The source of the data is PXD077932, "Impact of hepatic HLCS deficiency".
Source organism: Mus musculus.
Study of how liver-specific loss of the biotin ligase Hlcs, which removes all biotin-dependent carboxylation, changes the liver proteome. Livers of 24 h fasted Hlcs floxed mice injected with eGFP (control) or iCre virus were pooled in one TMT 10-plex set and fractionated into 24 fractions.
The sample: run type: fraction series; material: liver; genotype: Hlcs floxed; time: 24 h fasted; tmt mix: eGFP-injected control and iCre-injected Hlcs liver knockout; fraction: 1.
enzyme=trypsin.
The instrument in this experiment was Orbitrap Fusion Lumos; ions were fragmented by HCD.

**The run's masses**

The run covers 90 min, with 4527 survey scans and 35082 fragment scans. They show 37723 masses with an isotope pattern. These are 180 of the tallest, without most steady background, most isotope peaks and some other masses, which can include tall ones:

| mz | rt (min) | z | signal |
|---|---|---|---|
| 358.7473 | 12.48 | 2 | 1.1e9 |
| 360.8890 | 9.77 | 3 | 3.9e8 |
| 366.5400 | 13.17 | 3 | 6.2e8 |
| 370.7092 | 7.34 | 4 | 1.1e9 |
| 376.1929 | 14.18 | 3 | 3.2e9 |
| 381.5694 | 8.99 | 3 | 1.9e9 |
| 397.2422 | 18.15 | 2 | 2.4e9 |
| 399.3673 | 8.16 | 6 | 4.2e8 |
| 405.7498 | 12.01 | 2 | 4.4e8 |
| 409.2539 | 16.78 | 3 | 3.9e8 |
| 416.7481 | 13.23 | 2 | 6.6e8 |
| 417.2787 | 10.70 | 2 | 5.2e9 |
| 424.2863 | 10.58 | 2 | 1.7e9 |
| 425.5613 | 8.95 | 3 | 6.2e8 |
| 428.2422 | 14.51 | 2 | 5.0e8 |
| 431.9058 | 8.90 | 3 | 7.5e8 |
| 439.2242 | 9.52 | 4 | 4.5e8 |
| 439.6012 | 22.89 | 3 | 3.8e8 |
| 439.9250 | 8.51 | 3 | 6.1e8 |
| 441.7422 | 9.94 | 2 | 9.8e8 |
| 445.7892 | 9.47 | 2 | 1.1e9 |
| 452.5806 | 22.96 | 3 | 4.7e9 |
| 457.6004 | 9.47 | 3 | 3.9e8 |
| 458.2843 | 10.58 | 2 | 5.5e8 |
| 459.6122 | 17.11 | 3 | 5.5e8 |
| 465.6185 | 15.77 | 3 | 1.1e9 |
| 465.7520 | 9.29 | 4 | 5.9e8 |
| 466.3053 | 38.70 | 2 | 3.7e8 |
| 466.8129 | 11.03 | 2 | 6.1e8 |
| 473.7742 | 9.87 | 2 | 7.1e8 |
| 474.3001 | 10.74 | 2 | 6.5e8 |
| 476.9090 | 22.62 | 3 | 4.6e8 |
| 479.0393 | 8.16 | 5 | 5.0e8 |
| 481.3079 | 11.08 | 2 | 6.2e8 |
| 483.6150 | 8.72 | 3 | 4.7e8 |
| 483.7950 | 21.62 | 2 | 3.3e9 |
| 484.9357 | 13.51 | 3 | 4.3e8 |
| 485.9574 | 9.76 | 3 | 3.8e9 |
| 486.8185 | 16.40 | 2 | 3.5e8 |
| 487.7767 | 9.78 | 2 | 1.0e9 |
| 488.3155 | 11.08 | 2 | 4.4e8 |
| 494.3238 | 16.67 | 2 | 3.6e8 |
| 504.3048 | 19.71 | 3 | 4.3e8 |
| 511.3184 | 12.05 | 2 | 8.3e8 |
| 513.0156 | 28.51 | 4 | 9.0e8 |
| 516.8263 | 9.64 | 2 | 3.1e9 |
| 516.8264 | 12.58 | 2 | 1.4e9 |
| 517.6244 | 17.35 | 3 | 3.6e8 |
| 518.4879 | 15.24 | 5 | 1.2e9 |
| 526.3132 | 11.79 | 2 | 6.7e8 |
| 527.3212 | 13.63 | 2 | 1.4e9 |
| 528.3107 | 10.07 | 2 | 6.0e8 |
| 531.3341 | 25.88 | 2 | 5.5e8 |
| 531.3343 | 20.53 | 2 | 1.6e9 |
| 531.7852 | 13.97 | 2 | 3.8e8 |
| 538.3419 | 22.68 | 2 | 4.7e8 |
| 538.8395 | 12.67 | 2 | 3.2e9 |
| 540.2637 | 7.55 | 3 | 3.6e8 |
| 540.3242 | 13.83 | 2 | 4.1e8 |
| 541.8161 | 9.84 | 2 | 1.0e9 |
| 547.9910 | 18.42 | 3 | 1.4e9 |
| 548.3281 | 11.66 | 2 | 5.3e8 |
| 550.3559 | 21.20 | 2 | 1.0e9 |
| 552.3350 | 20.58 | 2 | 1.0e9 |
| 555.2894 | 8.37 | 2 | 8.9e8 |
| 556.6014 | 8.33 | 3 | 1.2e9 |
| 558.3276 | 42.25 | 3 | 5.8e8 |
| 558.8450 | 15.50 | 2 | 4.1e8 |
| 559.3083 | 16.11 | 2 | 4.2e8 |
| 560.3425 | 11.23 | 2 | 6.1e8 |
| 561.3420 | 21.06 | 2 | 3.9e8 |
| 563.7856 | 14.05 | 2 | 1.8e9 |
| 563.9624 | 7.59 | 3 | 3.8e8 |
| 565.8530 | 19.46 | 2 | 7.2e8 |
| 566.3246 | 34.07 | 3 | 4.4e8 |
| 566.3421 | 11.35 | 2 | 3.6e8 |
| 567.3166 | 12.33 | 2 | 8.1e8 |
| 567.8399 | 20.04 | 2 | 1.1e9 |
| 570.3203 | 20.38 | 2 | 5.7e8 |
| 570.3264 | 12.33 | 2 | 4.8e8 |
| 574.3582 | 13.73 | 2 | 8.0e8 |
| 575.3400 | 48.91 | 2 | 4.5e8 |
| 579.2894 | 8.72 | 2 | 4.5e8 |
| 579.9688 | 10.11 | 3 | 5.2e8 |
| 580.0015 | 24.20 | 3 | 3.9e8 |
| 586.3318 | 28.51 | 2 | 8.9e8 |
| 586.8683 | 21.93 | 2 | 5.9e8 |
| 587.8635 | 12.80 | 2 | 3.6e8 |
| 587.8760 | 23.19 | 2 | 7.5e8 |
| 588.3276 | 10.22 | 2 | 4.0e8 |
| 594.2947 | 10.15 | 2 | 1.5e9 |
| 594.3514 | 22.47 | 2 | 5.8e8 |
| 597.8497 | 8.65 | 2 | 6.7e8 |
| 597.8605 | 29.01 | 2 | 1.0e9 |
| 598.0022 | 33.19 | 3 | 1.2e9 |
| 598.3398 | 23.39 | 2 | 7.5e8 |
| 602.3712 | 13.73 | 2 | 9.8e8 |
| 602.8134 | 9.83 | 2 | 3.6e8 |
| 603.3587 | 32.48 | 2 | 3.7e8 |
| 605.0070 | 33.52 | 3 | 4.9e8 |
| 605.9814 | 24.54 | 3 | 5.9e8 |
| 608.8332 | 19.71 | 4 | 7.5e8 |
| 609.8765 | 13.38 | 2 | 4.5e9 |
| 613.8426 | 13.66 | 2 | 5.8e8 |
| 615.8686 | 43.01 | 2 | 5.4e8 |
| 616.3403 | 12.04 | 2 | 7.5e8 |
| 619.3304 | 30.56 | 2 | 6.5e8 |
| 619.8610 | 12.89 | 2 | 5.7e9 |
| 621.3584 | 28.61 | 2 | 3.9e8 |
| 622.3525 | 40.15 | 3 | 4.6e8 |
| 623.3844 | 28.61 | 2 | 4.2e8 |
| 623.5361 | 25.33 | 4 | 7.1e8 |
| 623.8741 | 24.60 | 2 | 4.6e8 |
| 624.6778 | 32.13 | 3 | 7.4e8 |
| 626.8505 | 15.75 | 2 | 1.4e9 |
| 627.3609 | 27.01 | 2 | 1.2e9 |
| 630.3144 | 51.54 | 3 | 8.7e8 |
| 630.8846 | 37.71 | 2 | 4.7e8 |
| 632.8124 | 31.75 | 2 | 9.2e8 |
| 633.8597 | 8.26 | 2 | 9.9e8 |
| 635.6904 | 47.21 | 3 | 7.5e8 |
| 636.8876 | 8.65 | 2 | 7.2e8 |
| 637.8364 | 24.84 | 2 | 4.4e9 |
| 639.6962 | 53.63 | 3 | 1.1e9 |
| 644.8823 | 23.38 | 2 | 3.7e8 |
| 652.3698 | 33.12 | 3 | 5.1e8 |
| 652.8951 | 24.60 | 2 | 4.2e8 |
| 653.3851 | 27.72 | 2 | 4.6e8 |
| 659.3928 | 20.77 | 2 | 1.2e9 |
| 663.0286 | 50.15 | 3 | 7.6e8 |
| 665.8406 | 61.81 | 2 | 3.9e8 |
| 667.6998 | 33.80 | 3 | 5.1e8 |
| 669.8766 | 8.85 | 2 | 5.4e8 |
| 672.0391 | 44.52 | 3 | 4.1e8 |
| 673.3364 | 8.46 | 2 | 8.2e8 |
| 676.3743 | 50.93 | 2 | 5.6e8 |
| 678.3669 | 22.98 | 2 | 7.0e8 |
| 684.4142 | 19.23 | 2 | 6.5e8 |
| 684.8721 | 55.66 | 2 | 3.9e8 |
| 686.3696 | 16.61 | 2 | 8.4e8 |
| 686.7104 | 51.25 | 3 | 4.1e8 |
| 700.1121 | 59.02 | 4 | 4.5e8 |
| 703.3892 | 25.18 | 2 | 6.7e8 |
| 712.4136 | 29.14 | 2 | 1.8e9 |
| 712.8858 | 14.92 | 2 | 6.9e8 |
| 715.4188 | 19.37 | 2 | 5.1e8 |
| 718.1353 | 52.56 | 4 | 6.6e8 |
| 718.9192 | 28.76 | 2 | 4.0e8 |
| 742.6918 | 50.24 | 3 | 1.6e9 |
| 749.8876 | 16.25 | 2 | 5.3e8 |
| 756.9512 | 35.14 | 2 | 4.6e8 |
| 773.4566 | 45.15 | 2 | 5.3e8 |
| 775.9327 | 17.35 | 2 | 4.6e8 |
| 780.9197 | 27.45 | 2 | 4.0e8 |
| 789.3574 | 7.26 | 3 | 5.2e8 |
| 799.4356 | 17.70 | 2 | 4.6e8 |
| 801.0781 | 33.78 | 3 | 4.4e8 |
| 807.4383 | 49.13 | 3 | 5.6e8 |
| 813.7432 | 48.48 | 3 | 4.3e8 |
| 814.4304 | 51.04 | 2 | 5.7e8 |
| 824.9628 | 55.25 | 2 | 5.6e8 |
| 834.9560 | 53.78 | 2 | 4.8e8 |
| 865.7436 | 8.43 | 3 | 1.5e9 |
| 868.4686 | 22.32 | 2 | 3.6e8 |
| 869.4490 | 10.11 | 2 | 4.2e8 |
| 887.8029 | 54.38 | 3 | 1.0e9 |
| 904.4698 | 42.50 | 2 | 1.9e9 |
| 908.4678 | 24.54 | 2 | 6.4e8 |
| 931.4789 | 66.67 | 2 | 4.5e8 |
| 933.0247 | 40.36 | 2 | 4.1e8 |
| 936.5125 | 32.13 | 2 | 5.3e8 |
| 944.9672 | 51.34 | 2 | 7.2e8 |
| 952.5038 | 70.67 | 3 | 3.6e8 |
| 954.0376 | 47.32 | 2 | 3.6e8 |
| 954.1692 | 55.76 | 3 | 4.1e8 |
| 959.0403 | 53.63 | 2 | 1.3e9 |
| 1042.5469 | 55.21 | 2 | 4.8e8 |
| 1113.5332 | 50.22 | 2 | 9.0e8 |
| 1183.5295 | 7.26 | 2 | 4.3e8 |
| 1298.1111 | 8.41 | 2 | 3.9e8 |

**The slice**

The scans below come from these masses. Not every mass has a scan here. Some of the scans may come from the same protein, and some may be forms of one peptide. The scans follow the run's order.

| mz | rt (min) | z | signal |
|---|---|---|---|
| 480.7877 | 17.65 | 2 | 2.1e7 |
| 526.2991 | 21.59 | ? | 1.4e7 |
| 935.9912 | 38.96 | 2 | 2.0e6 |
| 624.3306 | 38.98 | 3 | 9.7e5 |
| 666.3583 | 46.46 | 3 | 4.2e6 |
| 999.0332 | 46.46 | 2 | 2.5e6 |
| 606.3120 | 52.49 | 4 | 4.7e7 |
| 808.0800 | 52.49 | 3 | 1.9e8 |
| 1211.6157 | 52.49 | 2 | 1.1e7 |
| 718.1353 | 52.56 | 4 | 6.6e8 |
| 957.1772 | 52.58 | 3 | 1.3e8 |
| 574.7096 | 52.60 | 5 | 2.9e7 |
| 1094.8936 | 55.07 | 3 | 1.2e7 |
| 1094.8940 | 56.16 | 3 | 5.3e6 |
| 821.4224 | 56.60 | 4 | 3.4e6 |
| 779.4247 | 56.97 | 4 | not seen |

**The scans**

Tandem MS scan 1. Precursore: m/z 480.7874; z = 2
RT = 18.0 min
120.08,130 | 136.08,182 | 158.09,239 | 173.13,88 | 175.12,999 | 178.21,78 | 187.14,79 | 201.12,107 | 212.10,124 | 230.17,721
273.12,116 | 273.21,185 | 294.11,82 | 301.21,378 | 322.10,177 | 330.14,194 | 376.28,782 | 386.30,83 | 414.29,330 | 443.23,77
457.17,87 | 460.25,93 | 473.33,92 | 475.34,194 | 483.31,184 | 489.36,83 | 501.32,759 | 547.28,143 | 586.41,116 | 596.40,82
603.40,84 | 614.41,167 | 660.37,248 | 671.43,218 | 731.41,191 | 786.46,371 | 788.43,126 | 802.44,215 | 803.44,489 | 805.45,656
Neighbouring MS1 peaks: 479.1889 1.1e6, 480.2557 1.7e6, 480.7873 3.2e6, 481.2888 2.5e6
Annotation: 175.12 (y1 +R), 460.25 (y4 +LGD), 547.28 (y5 +S), 660.37 (y6 +L), 301.21 (b1 +[TMT6plex]-A), 414.29 (b2 +L), 501.32 (b3 +S), 614.41 (b4 +L), 671.43 (b5 +G), 786.46 (b6 +D), 158.09 (y1-NH3), 273.12 (y2-NH3), 330.14 (y3-NH3), 443.23 (y4-NH3), 483.31 (b3-H2O), 596.40 (b4-H2O), 273.21 (a1), 386.30 (a2), 473.33 (a3), 586.41 (a4), 173.13 (int. LS-CO), 201.12 (int. LS), 230.17 (tag ion)
Hits:
1. [TMT6plex]-ALSLGDR (confident)
From: Complement C5 (C5, P06684) (or a close relative)

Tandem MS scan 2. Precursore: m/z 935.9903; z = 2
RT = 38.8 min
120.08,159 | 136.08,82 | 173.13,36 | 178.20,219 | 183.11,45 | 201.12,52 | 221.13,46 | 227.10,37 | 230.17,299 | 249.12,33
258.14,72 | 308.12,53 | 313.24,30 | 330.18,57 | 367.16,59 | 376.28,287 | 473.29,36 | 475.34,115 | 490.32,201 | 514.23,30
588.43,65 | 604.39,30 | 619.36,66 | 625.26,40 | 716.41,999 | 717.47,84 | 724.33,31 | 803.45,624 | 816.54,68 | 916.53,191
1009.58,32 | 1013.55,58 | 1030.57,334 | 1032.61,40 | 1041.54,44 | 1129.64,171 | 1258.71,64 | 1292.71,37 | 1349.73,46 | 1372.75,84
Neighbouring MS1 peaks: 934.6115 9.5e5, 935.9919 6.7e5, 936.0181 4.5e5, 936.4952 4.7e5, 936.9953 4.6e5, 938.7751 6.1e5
Annotation: 376.28 (y1 +K[TMT6plex]), 490.32 (y2 +N), 619.36 (y3 +E), 716.41 (y4 +P), 803.45 (y5 +S), 916.53 (y6 +L), 1030.57 (y7 +N), 1129.64 (y8 +V), 1292.71 (y9 +Y), 1349.73 (y10 +G), 201.12 (b2 +VT), 473.29 (y2-NH3), 1013.55 (y7-NH3), 183.11 (b2-H2O), 330.18 (b3-H2O), 724.33 (b7-H2O), 173.13 (a2), 221.13 (int. TF-CO), 227.10 (int. PE), 249.12 (int. TF), 308.12 (int. SGY), 120.08 (immonium F), 136.08 (immonium Y), 230.17 (tag ion)
Hits:
1. VTFSSGYVNLSPENK[TMT6plex] (confident)
From: Complement C5 (C5, P06684)

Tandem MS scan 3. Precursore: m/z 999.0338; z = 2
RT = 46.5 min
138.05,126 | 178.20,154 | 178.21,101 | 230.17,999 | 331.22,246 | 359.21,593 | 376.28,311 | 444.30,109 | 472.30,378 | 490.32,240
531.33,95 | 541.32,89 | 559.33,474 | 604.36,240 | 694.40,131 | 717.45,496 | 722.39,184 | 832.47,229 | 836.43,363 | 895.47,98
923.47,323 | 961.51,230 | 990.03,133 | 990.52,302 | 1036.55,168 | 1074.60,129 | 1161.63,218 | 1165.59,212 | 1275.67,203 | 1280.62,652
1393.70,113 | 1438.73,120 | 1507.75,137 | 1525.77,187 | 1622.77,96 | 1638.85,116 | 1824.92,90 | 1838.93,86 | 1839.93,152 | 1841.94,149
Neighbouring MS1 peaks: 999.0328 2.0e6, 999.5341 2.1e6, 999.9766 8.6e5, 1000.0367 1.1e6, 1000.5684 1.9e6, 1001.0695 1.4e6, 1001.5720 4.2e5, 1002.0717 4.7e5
Annotation: 376.28 (y1 +K[TMT6plex]), 490.32 (y2 +N), 604.36 (y3 +N), 717.45 (y4 +L), 832.47 (y5 +D), 961.51 (y6 +E), 1074.60 (y7 +L), 1161.63 (y8 +S), 1275.67 (y9 +N), 1438.73 (y10 +Y), 1525.77 (y11 +S), 1638.85 (y12 +L), 359.21 (b1 +[TMT6plex]-E), 472.30 (b2 +L), 559.33 (b3 +S), 722.39 (b4 +Y), 836.43 (b5 +N), 923.47 (b6 +S), 1036.55 (b7 +L), 1165.59 (b8 +E), 1280.62 (b9 +D), 1393.70 (b10 +L), 1507.75 (b11 +N), 541.32 (b3-H2O), 331.22 (a1), 444.30 (a2), 531.33 (a3), 694.40 (a4), 895.47 (a6), 990.03 (p-H2O^2), 990.52 (p-NH3^2), 230.17 (tag ion)
Hits:
1. [TMT6plex]-ELSYNSLEDLNNK[TMT6plex] (confident)
From: Complement C5 (C5, P06684)

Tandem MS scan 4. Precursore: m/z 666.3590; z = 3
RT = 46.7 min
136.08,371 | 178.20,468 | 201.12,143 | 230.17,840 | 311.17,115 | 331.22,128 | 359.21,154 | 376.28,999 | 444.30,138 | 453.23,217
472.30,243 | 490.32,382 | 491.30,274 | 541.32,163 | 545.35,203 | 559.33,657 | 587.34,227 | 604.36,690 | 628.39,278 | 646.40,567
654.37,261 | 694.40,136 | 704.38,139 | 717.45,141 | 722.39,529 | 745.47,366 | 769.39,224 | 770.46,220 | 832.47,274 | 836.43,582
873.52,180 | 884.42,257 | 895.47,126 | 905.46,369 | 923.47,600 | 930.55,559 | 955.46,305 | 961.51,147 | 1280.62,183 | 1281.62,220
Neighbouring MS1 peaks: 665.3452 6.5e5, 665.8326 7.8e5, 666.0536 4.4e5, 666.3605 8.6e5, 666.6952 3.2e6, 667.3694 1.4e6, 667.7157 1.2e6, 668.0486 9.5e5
Same neutral mass as scan 3, at another charge and at about the same time. The peaks in common include scan 3's b6, b9, y1, y2, y3, y4, y5 and y6.
Annotation: 376.28 (y1 +K[TMT6plex]), 490.32 (y2 +N), 604.36 (y3 +N), 717.45 (y4 +L), 832.47 (y5 +D), 961.51 (y6 +E), 359.21 (b1 +[TMT6plex]-E), 472.30 (b2 +L), 559.33 (b3 +S), 722.39 (b4 +Y), 836.43 (b5 +N), 923.47 (b6 +S), 1280.62 (b9 +LED), 587.34 (y3-NH3), 541.32 (b3-H2O), 704.38 (b4-H2O), 905.46 (b6-H2O), 331.22 (a1), 444.30 (a2), 694.40 (a4), 895.47 (a6), 201.12 (int. LS), 136.08 (immonium Y), 230.17 (tag ion), 1281.62 (b9 13C)
Hits:
1. [TMT6plex]-ELSYNSLEDLNNK[TMT6plex] (confident)
From: Complement C5 (C5, P06684)

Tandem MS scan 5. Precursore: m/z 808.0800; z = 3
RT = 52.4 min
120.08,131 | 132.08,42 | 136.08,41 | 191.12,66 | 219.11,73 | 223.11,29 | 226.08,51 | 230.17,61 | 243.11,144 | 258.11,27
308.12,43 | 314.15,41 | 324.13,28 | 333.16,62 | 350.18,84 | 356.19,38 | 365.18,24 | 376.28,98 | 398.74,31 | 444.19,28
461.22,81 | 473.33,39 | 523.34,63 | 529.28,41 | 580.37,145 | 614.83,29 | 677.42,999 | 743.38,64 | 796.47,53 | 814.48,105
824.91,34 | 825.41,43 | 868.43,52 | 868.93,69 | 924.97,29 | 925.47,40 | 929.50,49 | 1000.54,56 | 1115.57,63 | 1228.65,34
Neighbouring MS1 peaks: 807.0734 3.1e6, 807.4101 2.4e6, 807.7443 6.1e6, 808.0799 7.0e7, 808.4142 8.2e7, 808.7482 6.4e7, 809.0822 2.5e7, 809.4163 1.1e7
Annotation: 376.28 (y1 +K[TMT6plex]), 523.34 (y2 +F), 580.37 (y3 +G), 677.42 (y4 +P), 814.48 (y5 +H), 929.50 (y6 +D), 1000.54 (y7 +A), 1115.57 (y8 +D), 1228.65 (y9 +L), 614.83 (y9^2), 743.38 (y12^2 +GAE), 824.91 (y13^2 +Y), 868.43 (y14^2 +S), 924.97 (y15^2 +L), 219.11 (b2 +FA), 333.16 (b3 +N), 461.22 (b4 +Q), 444.19 (b4-NH3), 191.12 (a2), 243.11 (int. NQ), 258.11 (int. GAE), 308.12 (int. SYG), 314.15 (int. ANQ), 324.13 (int. ADH), 356.19 (int. NQI), 120.08 (immonium F), 136.08 (immonium Y), 230.17 (tag ion), 825.41 (y13^2 13C), 868.93 (y14^2 13C), 925.47 (y15^2 13C)
Hits:
1. FANQILSYGAELDADHPGFK[TMT6plex] (confident)
From: Phenylalanine-4-hydroxylase (Pah, P16331)

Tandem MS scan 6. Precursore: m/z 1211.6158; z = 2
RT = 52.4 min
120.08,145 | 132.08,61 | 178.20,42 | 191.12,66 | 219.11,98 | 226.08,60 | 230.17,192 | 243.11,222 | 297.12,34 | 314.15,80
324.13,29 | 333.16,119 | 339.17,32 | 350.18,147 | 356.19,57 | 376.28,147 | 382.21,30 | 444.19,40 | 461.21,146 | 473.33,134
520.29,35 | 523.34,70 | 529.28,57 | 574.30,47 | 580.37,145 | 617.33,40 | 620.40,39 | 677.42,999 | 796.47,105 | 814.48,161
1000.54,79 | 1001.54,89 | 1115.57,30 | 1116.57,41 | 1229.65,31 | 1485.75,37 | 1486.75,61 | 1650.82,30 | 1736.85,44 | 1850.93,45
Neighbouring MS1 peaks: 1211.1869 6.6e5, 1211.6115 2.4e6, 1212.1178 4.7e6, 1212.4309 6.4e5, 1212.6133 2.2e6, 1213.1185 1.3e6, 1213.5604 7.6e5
The same neutral mass as scan 5, at another charge and at about the same time. Shared peaks include scan 5's b4, y1, y2, y3, y4, y5, y7 and y8.
Annotation: 376.28 (y1 +K[TMT6plex]), 523.34 (y2 +F), 580.37 (y3 +G), 677.42 (y4 +P), 814.48 (y5 +H), 1000.54 (y7 +AD), 1115.57 (y8 +D), 1485.75 (y12), 219.11 (b2 +FA), 333.16 (b3 +N), 461.21 (b4 +Q), 574.30 (b5 +I), 444.19 (b4-NH3), 191.12 (a2), 243.11 (int. NQ), 314.15 (int. ANQ), 324.13 (int. ADH), 356.19 (int. NQI), 120.08 (immonium F), 230.17 (tag ion), 1001.54 (y7 13C), 1116.57 (y8 13C), 1486.75 (y12 13C)
Hits:
1. FANQILSYGAELDADHPGFK[TMT6plex] (confident)
From: Phenylalanine-4-hydroxylase (Pah, P16331)

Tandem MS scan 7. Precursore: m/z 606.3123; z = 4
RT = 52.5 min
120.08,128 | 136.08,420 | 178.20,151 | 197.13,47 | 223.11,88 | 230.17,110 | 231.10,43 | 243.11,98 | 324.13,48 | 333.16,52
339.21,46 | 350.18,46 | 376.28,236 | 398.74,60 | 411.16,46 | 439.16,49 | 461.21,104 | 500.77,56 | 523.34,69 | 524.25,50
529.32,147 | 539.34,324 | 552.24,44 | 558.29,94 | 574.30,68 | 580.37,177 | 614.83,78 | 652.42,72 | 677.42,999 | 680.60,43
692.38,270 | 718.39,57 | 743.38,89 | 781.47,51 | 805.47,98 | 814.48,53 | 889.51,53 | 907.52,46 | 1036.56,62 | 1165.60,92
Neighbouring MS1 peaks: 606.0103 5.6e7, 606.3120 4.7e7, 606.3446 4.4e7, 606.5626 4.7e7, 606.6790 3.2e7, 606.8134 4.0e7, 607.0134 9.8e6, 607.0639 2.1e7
Same neutral mass as scan 5, in a different charge state and at about the same time. The peaks in common include scan 5's b4, y1, y2, y3, y4, y5, y9^2 and y12^2.
Annotation: 376.28 (y1 +K[TMT6plex]), 523.34 (y2 +F), 580.37 (y3 +G), 677.42 (y4 +P), 339.21 (y4^2), 814.48 (y5 +H), 500.77 (y7^2 +AD), 558.29 (y8^2 +D), 614.83 (y9^2 +L), 743.38 (y12^2 +GAE), 333.16 (b3 +FAN), 461.21 (b4 +Q), 574.30 (b5 +I), 243.11 (int. NQ), 324.13 (int. ADH), 439.16 (int. DADH), 120.08 (immonium F), 136.08 (immonium Y), 230.17 (tag ion)
Hits:
1. FANQILSYGAELDADHPGFK[TMT6plex] (confident)
From: Phenylalanine-4-hydroxylase (Pah, P16331)

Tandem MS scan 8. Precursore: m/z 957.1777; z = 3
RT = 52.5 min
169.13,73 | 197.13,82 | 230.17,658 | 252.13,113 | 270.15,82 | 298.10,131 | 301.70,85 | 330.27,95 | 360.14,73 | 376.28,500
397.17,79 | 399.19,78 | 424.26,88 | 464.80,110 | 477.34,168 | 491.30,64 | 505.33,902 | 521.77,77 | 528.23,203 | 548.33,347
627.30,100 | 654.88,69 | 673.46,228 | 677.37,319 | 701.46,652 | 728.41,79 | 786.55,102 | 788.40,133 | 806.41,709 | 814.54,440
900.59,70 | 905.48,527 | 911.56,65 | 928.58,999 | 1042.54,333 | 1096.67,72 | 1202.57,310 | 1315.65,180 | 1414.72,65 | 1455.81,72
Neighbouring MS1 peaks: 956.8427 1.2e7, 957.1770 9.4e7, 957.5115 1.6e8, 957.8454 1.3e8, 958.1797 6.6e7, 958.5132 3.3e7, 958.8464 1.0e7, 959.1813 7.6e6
Annotation: 376.28 (y1 +K[TMT6plex]), 491.30 (y2 +D), 548.33 (y3 +G), 677.37 (y4 +E), 806.41 (y5 +E), 905.48 (y6 +V), 1042.54 (y7 +H), 521.77 (y7^2), 1202.57 (y8 +C[Carbamidomethyl]), 1315.65 (y9 +I), 1414.72 (y10 +V), 505.33 (b2 +K[TMT6plex]F), 301.70 (b3^2 +P), 701.46 (b4 +V), 814.54 (b5 +L), 928.58 (b6 +N), 464.80 (b6^2), 1096.67 (b8 +PA), 1455.81 (b11 +TEE), 728.41 (b11^2), 788.40 (y5-H2O), 911.56 (b6-NH3), 654.88 (b10-H2O^2), 330.27 (a1), 477.34 (a2), 673.46 (a4), 786.55 (a5), 900.59 (a6), 169.13 (int. PV-CO), 197.13 (int. PV), 252.13 (int. PAT-H2O), 270.15 (int. PAT), 298.10 (int. C[Carbamidomethyl]H), 360.14 (int. TEE), 397.17 (int. C[Carbamidomethyl]HV), 399.19 (int. PATE), 424.26 (int. PVLN), 528.23 (int. PATEE), 627.30 (int. PATEEV), 230.17 (tag ion)
Hits:
1. K[TMT6plex]FPVLNPATEEVIC[Carbamidomethyl]HVEEGDK[TMT6plex] (fairly confident)
2. [TMT6plex]-KFPVLNPATEEVIC[Carbamidomethyl]HVEEGDK[TMT6plex] (doubtful)
The site of the modification is ambiguous.
From: Aldehyde dehydrogenase 1A1 (Aldh1a1, P24549) (or a close relative)

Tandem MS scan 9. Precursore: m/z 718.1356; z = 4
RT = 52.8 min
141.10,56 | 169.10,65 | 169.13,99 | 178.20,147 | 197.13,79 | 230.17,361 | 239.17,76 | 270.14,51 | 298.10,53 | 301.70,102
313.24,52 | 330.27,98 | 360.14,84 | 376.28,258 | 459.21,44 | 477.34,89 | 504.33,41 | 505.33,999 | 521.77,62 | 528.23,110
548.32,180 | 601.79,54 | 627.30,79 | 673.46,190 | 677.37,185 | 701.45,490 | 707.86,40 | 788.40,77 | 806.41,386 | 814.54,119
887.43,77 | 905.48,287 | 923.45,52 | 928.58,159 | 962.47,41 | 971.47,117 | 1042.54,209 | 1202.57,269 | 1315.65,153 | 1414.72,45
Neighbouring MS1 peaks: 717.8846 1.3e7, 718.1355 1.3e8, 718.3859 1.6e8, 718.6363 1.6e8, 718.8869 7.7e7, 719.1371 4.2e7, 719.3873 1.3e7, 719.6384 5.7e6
The same neutral mass as scan 8, in a different charge state and at about the same time. Recurring here: scan 8's y4, y5, y6, y7, y7^2, y8, y9 and y10.
Annotation: 376.28 (y1 +K[TMT6plex]), 548.32 (y3 +GD), 677.37 (y4 +E), 806.41 (y5 +E), 905.48 (y6 +V), 1042.54 (y7 +H), 521.77 (y7^2), 1202.57 (y8 +C[Carbamidomethyl]), 601.79 (y8^2), 1315.65 (y9 +I), 1414.72 (y10 +V), 707.86 (y10^2), 887.43 (y13^2 +TEE), 971.47 (y15^2 +PA), 505.33 (b2 +K[TMT6plex]F), 301.70 (b3^2 +P), 701.45 (b4 +V), 814.54 (b5 +L), 928.58 (b6 +N), 788.40 (y5-H2O), 962.47 (y15-H2O^2), 330.27 (a1), 477.34 (a2), 673.46 (a4), 141.10 (int. PA-CO), 169.10 (int. PA), 169.13 (int. PV-CO), 197.13 (int. PV), 270.14 (int. PAT), 298.10 (int. C[Carbamidomethyl]H), 360.14 (int. TEE), 459.21 (int. TEEV), 528.23 (int. PATEE), 627.30 (int. PATEEV), 230.17 (tag ion)
Hits:
1. K[TMT6plex]FPVLNPATEEVIC[Carbamidomethyl]HVEEGDK[TMT6plex] (confident)
From: Aldehyde dehydrogenase 1A1 (Aldh1a1, P24549) (or a close relative)

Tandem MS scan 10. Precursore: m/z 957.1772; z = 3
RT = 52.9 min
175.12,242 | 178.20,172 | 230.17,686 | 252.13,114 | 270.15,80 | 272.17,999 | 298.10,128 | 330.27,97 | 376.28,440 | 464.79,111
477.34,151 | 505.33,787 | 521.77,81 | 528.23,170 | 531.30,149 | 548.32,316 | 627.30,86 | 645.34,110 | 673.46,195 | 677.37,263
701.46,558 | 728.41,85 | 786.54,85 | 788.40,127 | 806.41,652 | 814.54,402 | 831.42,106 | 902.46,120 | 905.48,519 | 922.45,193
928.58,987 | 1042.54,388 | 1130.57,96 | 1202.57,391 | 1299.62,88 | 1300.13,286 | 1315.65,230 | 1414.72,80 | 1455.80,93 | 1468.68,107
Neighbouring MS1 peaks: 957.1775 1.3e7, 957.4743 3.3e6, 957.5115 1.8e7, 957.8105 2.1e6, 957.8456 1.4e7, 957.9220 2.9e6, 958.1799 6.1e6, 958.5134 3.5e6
Same precursor as scan 8 and at about the same time. Recurring here: scan 8's y4, y5, y6, y7, y7^2, y8, y9 and y10.
Annotation: 376.28 (y1 +K[TMT6plex]), 548.32 (y3 +GD), 677.37 (y4 +E), 806.41 (y5 +E), 905.48 (y6 +V), 1042.54 (y7 +H), 521.77 (y7^2), 1202.57 (y8 +C[Carbamidomethyl]), 1315.65 (y9 +I), 1414.72 (y10 +V), 505.33 (b2 +K[TMT6plex]F), 701.46 (b4 +PV), 814.54 (b5 +L), 928.58 (b6 +N), 464.79 (b6^2), 1455.80 (b11), 728.41 (b11^2), 531.30 (y3-NH3), 788.40 (y5-H2O), 330.27 (a1), 477.34 (a2), 673.46 (a4), 786.54 (a5), 252.13 (int. PAT-H2O), 270.15 (int. PAT), 298.10 (int. C[Carbamidomethyl]H), 528.23 (int. PATEE), 627.30 (int. PATEEV), 230.17 (tag ion)
Hits:
1. K[TMT6plex]FPVLNPATEEVIC[Carbamidomethyl]HVEEGDK[TMT6plex] (fairly confident)
From: Aldehyde dehydrogenase 1A1 (Aldh1a1, P24549) (or a close relative)

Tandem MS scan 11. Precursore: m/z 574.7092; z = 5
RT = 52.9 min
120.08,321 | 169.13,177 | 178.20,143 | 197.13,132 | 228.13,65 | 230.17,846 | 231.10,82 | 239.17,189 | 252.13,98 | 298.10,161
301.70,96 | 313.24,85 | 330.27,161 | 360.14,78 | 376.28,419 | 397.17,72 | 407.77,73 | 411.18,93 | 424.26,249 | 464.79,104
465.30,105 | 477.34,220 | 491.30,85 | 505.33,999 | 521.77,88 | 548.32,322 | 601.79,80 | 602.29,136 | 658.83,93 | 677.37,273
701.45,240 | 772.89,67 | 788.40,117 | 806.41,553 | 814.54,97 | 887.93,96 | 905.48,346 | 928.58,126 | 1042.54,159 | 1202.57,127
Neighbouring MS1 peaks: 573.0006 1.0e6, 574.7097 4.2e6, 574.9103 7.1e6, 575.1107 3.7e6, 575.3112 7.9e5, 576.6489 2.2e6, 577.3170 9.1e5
The same neutral mass as scan 10, in a different charge state and at about the same time. Recurring here: that scan's y1, y3, y4, y5, y6, y7, y7^2 and y8.
Annotation: 376.28 (y1 +K[TMT6plex]), 491.30 (y2 +D), 548.32 (y3 +G), 677.37 (y4 +E), 806.41 (y5 +E), 905.48 (y6 +V), 1042.54 (y7 +H), 521.77 (y7^2), 1202.57 (y8 +C[Carbamidomethyl]), 601.79 (y8^2), 505.33 (b2 +K[TMT6plex]F), 301.70 (b3^2 +P), 701.45 (b4 +V), 814.54 (b5 +L), 407.77 (b5^2), 928.58 (b6 +N), 464.79 (b6^2), 788.40 (y5-H2O), 330.27 (a1), 477.34 (a2), 169.13 (int. PV-CO), 197.13 (int. PV), 228.13 (int. LN), 231.10 (int. TE), 298.10 (int. C[Carbamidomethyl]H), 360.14 (int. TEE), 397.17 (int. C[Carbamidomethyl]HV), 411.18 (int. IC[Carbamidomethyl]H), 424.26 (int. PVLN), 120.08 (immonium F), 230.17 (tag ion), 465.30 (b6^2 13C)
Hits:
1. K[TMT6plex]FPVLNPATEEVIC[Carbamidomethyl]HVEEGDK[TMT6plex] (fairly confident)
2. [TMT6plex]-KFPVLNPATEEVIC[Carbamidomethyl]HVEEGDK[TMT6plex] (doubtful)
The site of the modification is ambiguous.
From: Aldehyde dehydrogenase 1A1 (Aldh1a1, P24549) (or a close relative)

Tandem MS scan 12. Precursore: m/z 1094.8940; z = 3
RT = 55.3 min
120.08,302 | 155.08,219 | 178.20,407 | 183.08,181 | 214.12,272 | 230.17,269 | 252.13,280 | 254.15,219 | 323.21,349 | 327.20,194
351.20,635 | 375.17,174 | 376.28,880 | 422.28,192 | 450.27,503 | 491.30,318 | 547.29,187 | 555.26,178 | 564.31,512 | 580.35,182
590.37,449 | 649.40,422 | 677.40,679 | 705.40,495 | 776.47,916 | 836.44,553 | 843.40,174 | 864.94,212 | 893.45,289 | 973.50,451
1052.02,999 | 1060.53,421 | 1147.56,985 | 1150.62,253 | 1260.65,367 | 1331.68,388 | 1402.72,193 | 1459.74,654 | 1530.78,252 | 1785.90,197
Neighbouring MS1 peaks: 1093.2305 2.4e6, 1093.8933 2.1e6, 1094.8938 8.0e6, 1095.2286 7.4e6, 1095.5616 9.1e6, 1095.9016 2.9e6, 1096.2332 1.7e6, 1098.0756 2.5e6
Annotation: 376.28 (y1 +K[TMT6plex]), 491.30 (y2 +D), 590.37 (y3 +V), 705.40 (y4 +D), 836.44 (y5 +M), 973.50 (y6 +H), 1060.53 (y7 +S), 1147.56 (y8 +S), 1260.65 (y9 +I), 1331.68 (y10 +A), 1402.72 (y11 +A), 1459.74 (y12 +G), 1530.78 (y13 +A), 864.94 (y15^2 +PT), 1785.90 (y16 +G), 893.45 (y16^2), 1052.02 (y19^2 +PGY), 183.08 (b2-H2O), 155.08 (int. PG), 214.12 (int. VN), 252.13 (int. PPG), 254.15 (int. PGV), 327.20 (int. VNI), 351.20 (int. PPGV), 375.17 (int. PGYG), 450.27 (int. PPGVV), 564.31 (int. PPGVVN), 580.35 (int. PGVVNI), 120.08 (immonium F), 230.17 (tag ion)
Hits:
1. EAGFPPGVVNIVPGYGPTAGAAISSHMDVDK[TMT6plex] (confident)
From: Aldehyde dehydrogenase 1A1 (Aldh1a1, P24549)

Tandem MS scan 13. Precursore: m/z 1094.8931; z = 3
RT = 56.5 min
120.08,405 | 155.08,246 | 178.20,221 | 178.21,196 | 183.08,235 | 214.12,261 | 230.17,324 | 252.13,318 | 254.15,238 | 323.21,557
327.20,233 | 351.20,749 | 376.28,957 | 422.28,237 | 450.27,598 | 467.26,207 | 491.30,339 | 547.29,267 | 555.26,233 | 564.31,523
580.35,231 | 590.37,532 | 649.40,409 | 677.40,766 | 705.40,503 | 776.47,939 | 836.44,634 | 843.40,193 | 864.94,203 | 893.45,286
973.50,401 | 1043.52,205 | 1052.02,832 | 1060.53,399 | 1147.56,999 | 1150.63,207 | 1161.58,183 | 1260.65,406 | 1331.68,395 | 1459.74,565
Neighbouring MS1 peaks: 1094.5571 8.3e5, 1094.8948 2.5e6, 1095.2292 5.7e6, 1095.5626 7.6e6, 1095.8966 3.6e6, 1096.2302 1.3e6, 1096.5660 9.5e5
The same precursor as scan 12. Shared peaks include scan 12's y7, y8, y9, y10, y12, y15^2, y16^2 and y19^2.
Annotation: 376.28 (y1 +K[TMT6plex]), 491.30 (y2 +D), 590.37 (y3 +V), 705.40 (y4 +D), 836.44 (y5 +M), 973.50 (y6 +H), 1060.53 (y7 +S), 1147.56 (y8 +S), 1260.65 (y9 +I), 1331.68 (y10 +A), 1459.74 (y12 +GA), 864.94 (y15^2 +PTA), 893.45 (y16^2 +G), 1052.02 (y19^2 +PGY), 183.08 (b2-H2O), 155.08 (int. PG), 214.12 (int. VN), 252.13 (int. PPG), 254.15 (int. PGV), 327.20 (int. VNI), 351.20 (int. PPGV), 450.27 (int. PPGVV), 467.26 (int. PGVVN), 564.31 (int. PPGVVN), 580.35 (int. PGVVNI), 120.08 (immonium F), 230.17 (tag ion)
Hits:
1. EAGFPPGVVNIVPGYGPTAGAAISSHMDVDK[TMT6plex] (fairly confident)
From: Aldehyde dehydrogenase 1A1 (Aldh1a1, P24549)

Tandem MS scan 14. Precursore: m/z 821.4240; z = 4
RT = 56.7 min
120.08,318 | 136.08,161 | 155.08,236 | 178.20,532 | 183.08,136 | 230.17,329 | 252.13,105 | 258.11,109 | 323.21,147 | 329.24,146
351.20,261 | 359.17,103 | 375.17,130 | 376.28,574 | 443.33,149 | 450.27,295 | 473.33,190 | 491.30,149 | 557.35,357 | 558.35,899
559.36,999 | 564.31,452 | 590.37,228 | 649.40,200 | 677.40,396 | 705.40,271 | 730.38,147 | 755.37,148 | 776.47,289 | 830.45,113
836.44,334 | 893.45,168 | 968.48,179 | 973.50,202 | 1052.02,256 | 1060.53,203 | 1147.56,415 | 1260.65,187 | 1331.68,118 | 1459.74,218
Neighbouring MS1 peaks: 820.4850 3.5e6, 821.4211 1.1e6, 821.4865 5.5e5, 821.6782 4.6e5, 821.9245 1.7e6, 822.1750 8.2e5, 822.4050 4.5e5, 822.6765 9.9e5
The same neutral mass as scan 12, in a different charge state. The peaks in common include scan 12's y6, y7, y8, y9, y10, y12, y16^2 and y19^2.
Annotation: 376.28 (y1 +K[TMT6plex]), 491.30 (y2 +D), 590.37 (y3 +V), 705.40 (y4 +D), 836.44 (y5 +M), 973.50 (y6 +H), 1060.53 (y7 +S), 1147.56 (y8 +S), 1260.65 (y9 +I), 1331.68 (y10 +A), 1459.74 (y12 +GA), 730.38 (y12^2), 893.45 (y16^2), 1052.02 (y19^2 +PGY), 258.11 (b3 +EAG), 755.37 (b8), 968.48 (b10 +VN), 183.08 (b2-H2O), 155.08 (int. PG), 252.13 (int. PPG), 351.20 (int. PPGV), 375.17 (int. PGYG), 450.27 (int. PPGVV), 564.31 (int. PPGVVN), 120.08 (immonium F), 136.08 (immonium Y), 230.17 (tag ion)
Hits:
1. EAGFPPGVVNIVPGYGPTAGAAISSHMDVDK[TMT6plex] (confident)
From: Aldehyde dehydrogenase 1A1 (Aldh1a1, P24549)

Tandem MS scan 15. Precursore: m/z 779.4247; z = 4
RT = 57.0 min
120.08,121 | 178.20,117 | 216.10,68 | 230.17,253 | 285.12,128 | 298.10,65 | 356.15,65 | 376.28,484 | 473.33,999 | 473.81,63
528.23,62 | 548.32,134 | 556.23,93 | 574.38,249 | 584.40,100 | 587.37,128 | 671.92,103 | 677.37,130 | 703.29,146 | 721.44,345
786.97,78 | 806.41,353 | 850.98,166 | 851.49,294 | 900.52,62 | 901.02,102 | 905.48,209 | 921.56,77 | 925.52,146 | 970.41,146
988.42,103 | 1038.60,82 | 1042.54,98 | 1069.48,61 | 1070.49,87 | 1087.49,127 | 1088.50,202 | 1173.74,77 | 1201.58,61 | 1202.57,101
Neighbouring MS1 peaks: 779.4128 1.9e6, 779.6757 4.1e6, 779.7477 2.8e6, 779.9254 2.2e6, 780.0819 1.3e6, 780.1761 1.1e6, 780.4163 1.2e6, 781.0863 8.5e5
Against scan 9, the neutral mass is about 245.16 Da heavier. The peaks in common include that scan's y1, y3, y4, y5, y6, y7 and y8. Moved by the same mass: scan 9's b6 to 1173.74.
Annotation: 376.28 (y1 +K[TMT6plex]), 548.32 (y3 +GD), 677.37 (y4 +E), 806.41 (y5 +E), 905.48 (y6 +V), 1042.54 (y7 +H), 1202.57 (y8 +C[Carbamidomethyl]), 473.81 (b4^2), 1173.74 (b6 +LN), 587.37 (b6^2), 850.98 (b11^2), 900.52 (b12^2 +V), 528.23 (int. PATEE), 120.08 (immonium F), 230.17 (tag ion), 851.49 (b11^2 13C), 901.02 (b12^2 13C)
Hits:
1. [TMT6plex]-K[TMT6plex]FP[Oxidation]VLNPATEEVIC[Carbamidomethyl]HVEEGDK[TMT6plex] (leaning)
From: Aldehyde dehydrogenase 1A1 (Aldh1a1, P24549) (or a close relative), if the peptide is right

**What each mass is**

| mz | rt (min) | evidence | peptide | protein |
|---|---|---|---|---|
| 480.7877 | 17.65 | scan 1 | [TMT6plex]-ALSLGDR | C5 (or a close relative) |
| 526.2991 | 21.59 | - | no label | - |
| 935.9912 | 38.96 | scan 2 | VTFSSGYVNLSPENK[TMT6plex] | C5 |
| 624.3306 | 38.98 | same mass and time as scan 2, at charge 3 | VTFSSGYVNLSPENK[TMT6plex] | C5 |
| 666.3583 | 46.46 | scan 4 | [TMT6plex]-ELSYNSLEDLNNK[TMT6plex] | C5 |
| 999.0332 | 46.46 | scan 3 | [TMT6plex]-ELSYNSLEDLNNK[TMT6plex] | C5 |
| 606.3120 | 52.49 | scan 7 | FANQILSYGAELDADHPGFK[TMT6plex] | Pah |
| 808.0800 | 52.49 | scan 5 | FANQILSYGAELDADHPGFK[TMT6plex] | Pah |
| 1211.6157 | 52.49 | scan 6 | FANQILSYGAELDADHPGFK[TMT6plex] | Pah |
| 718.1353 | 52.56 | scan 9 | K[TMT6plex]FPVLNPATEEVIC[Carbamidomethyl]HVEEGDK[TMT6plex] | Aldh1a1 (or a close relative) |
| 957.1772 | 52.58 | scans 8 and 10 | K[TMT6plex]FPVLNPATEEVIC[Carbamidomethyl]HVEEGDK[TMT6plex] | Aldh1a1 (or a close relative) |
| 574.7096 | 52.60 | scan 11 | K[TMT6plex]FPVLNPATEEVIC[Carbamidomethyl]HVEEGDK[TMT6plex] (site uncertain) | Aldh1a1 (or a close relative) |
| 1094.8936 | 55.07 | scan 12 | EAGFPPGVVNIVPGYGPTAGAAISSHMDVDK[TMT6plex] | Aldh1a1 |
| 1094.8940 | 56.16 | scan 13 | EAGFPPGVVNIVPGYGPTAGAAISSHMDVDK[TMT6plex] | Aldh1a1 |
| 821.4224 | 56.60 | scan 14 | EAGFPPGVVNIVPGYGPTAGAAISSHMDVDK[TMT6plex] | Aldh1a1 |
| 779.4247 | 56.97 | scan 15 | [TMT6plex]-K[TMT6plex]FP[Oxidation]VLNPATEEVIC[Carbamidomethyl]HVEEGDK[TMT6plex] (uncertain) | Aldh1a1 (or a close relative), if the peptide is right |

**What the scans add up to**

- Scans 1, 2, 3 and 4: 3 peptides of Complement C5 (C5, P06684). These scans cover residues 64-78, 309-321 and 1198-1204 of its 1680 residues. 1 of the peptides could also come from a close relative.
- Scans 8, 9, 10, 11, 12, 13 and 14: 2 peptides of Aldehyde dehydrogenase 1A1 (Aldh1a1, P24549). These scans cover residues 37-57 and 211-241 of its 501 residues. 1 of the peptides could also come from a close relative. Scan 15 may belong here too.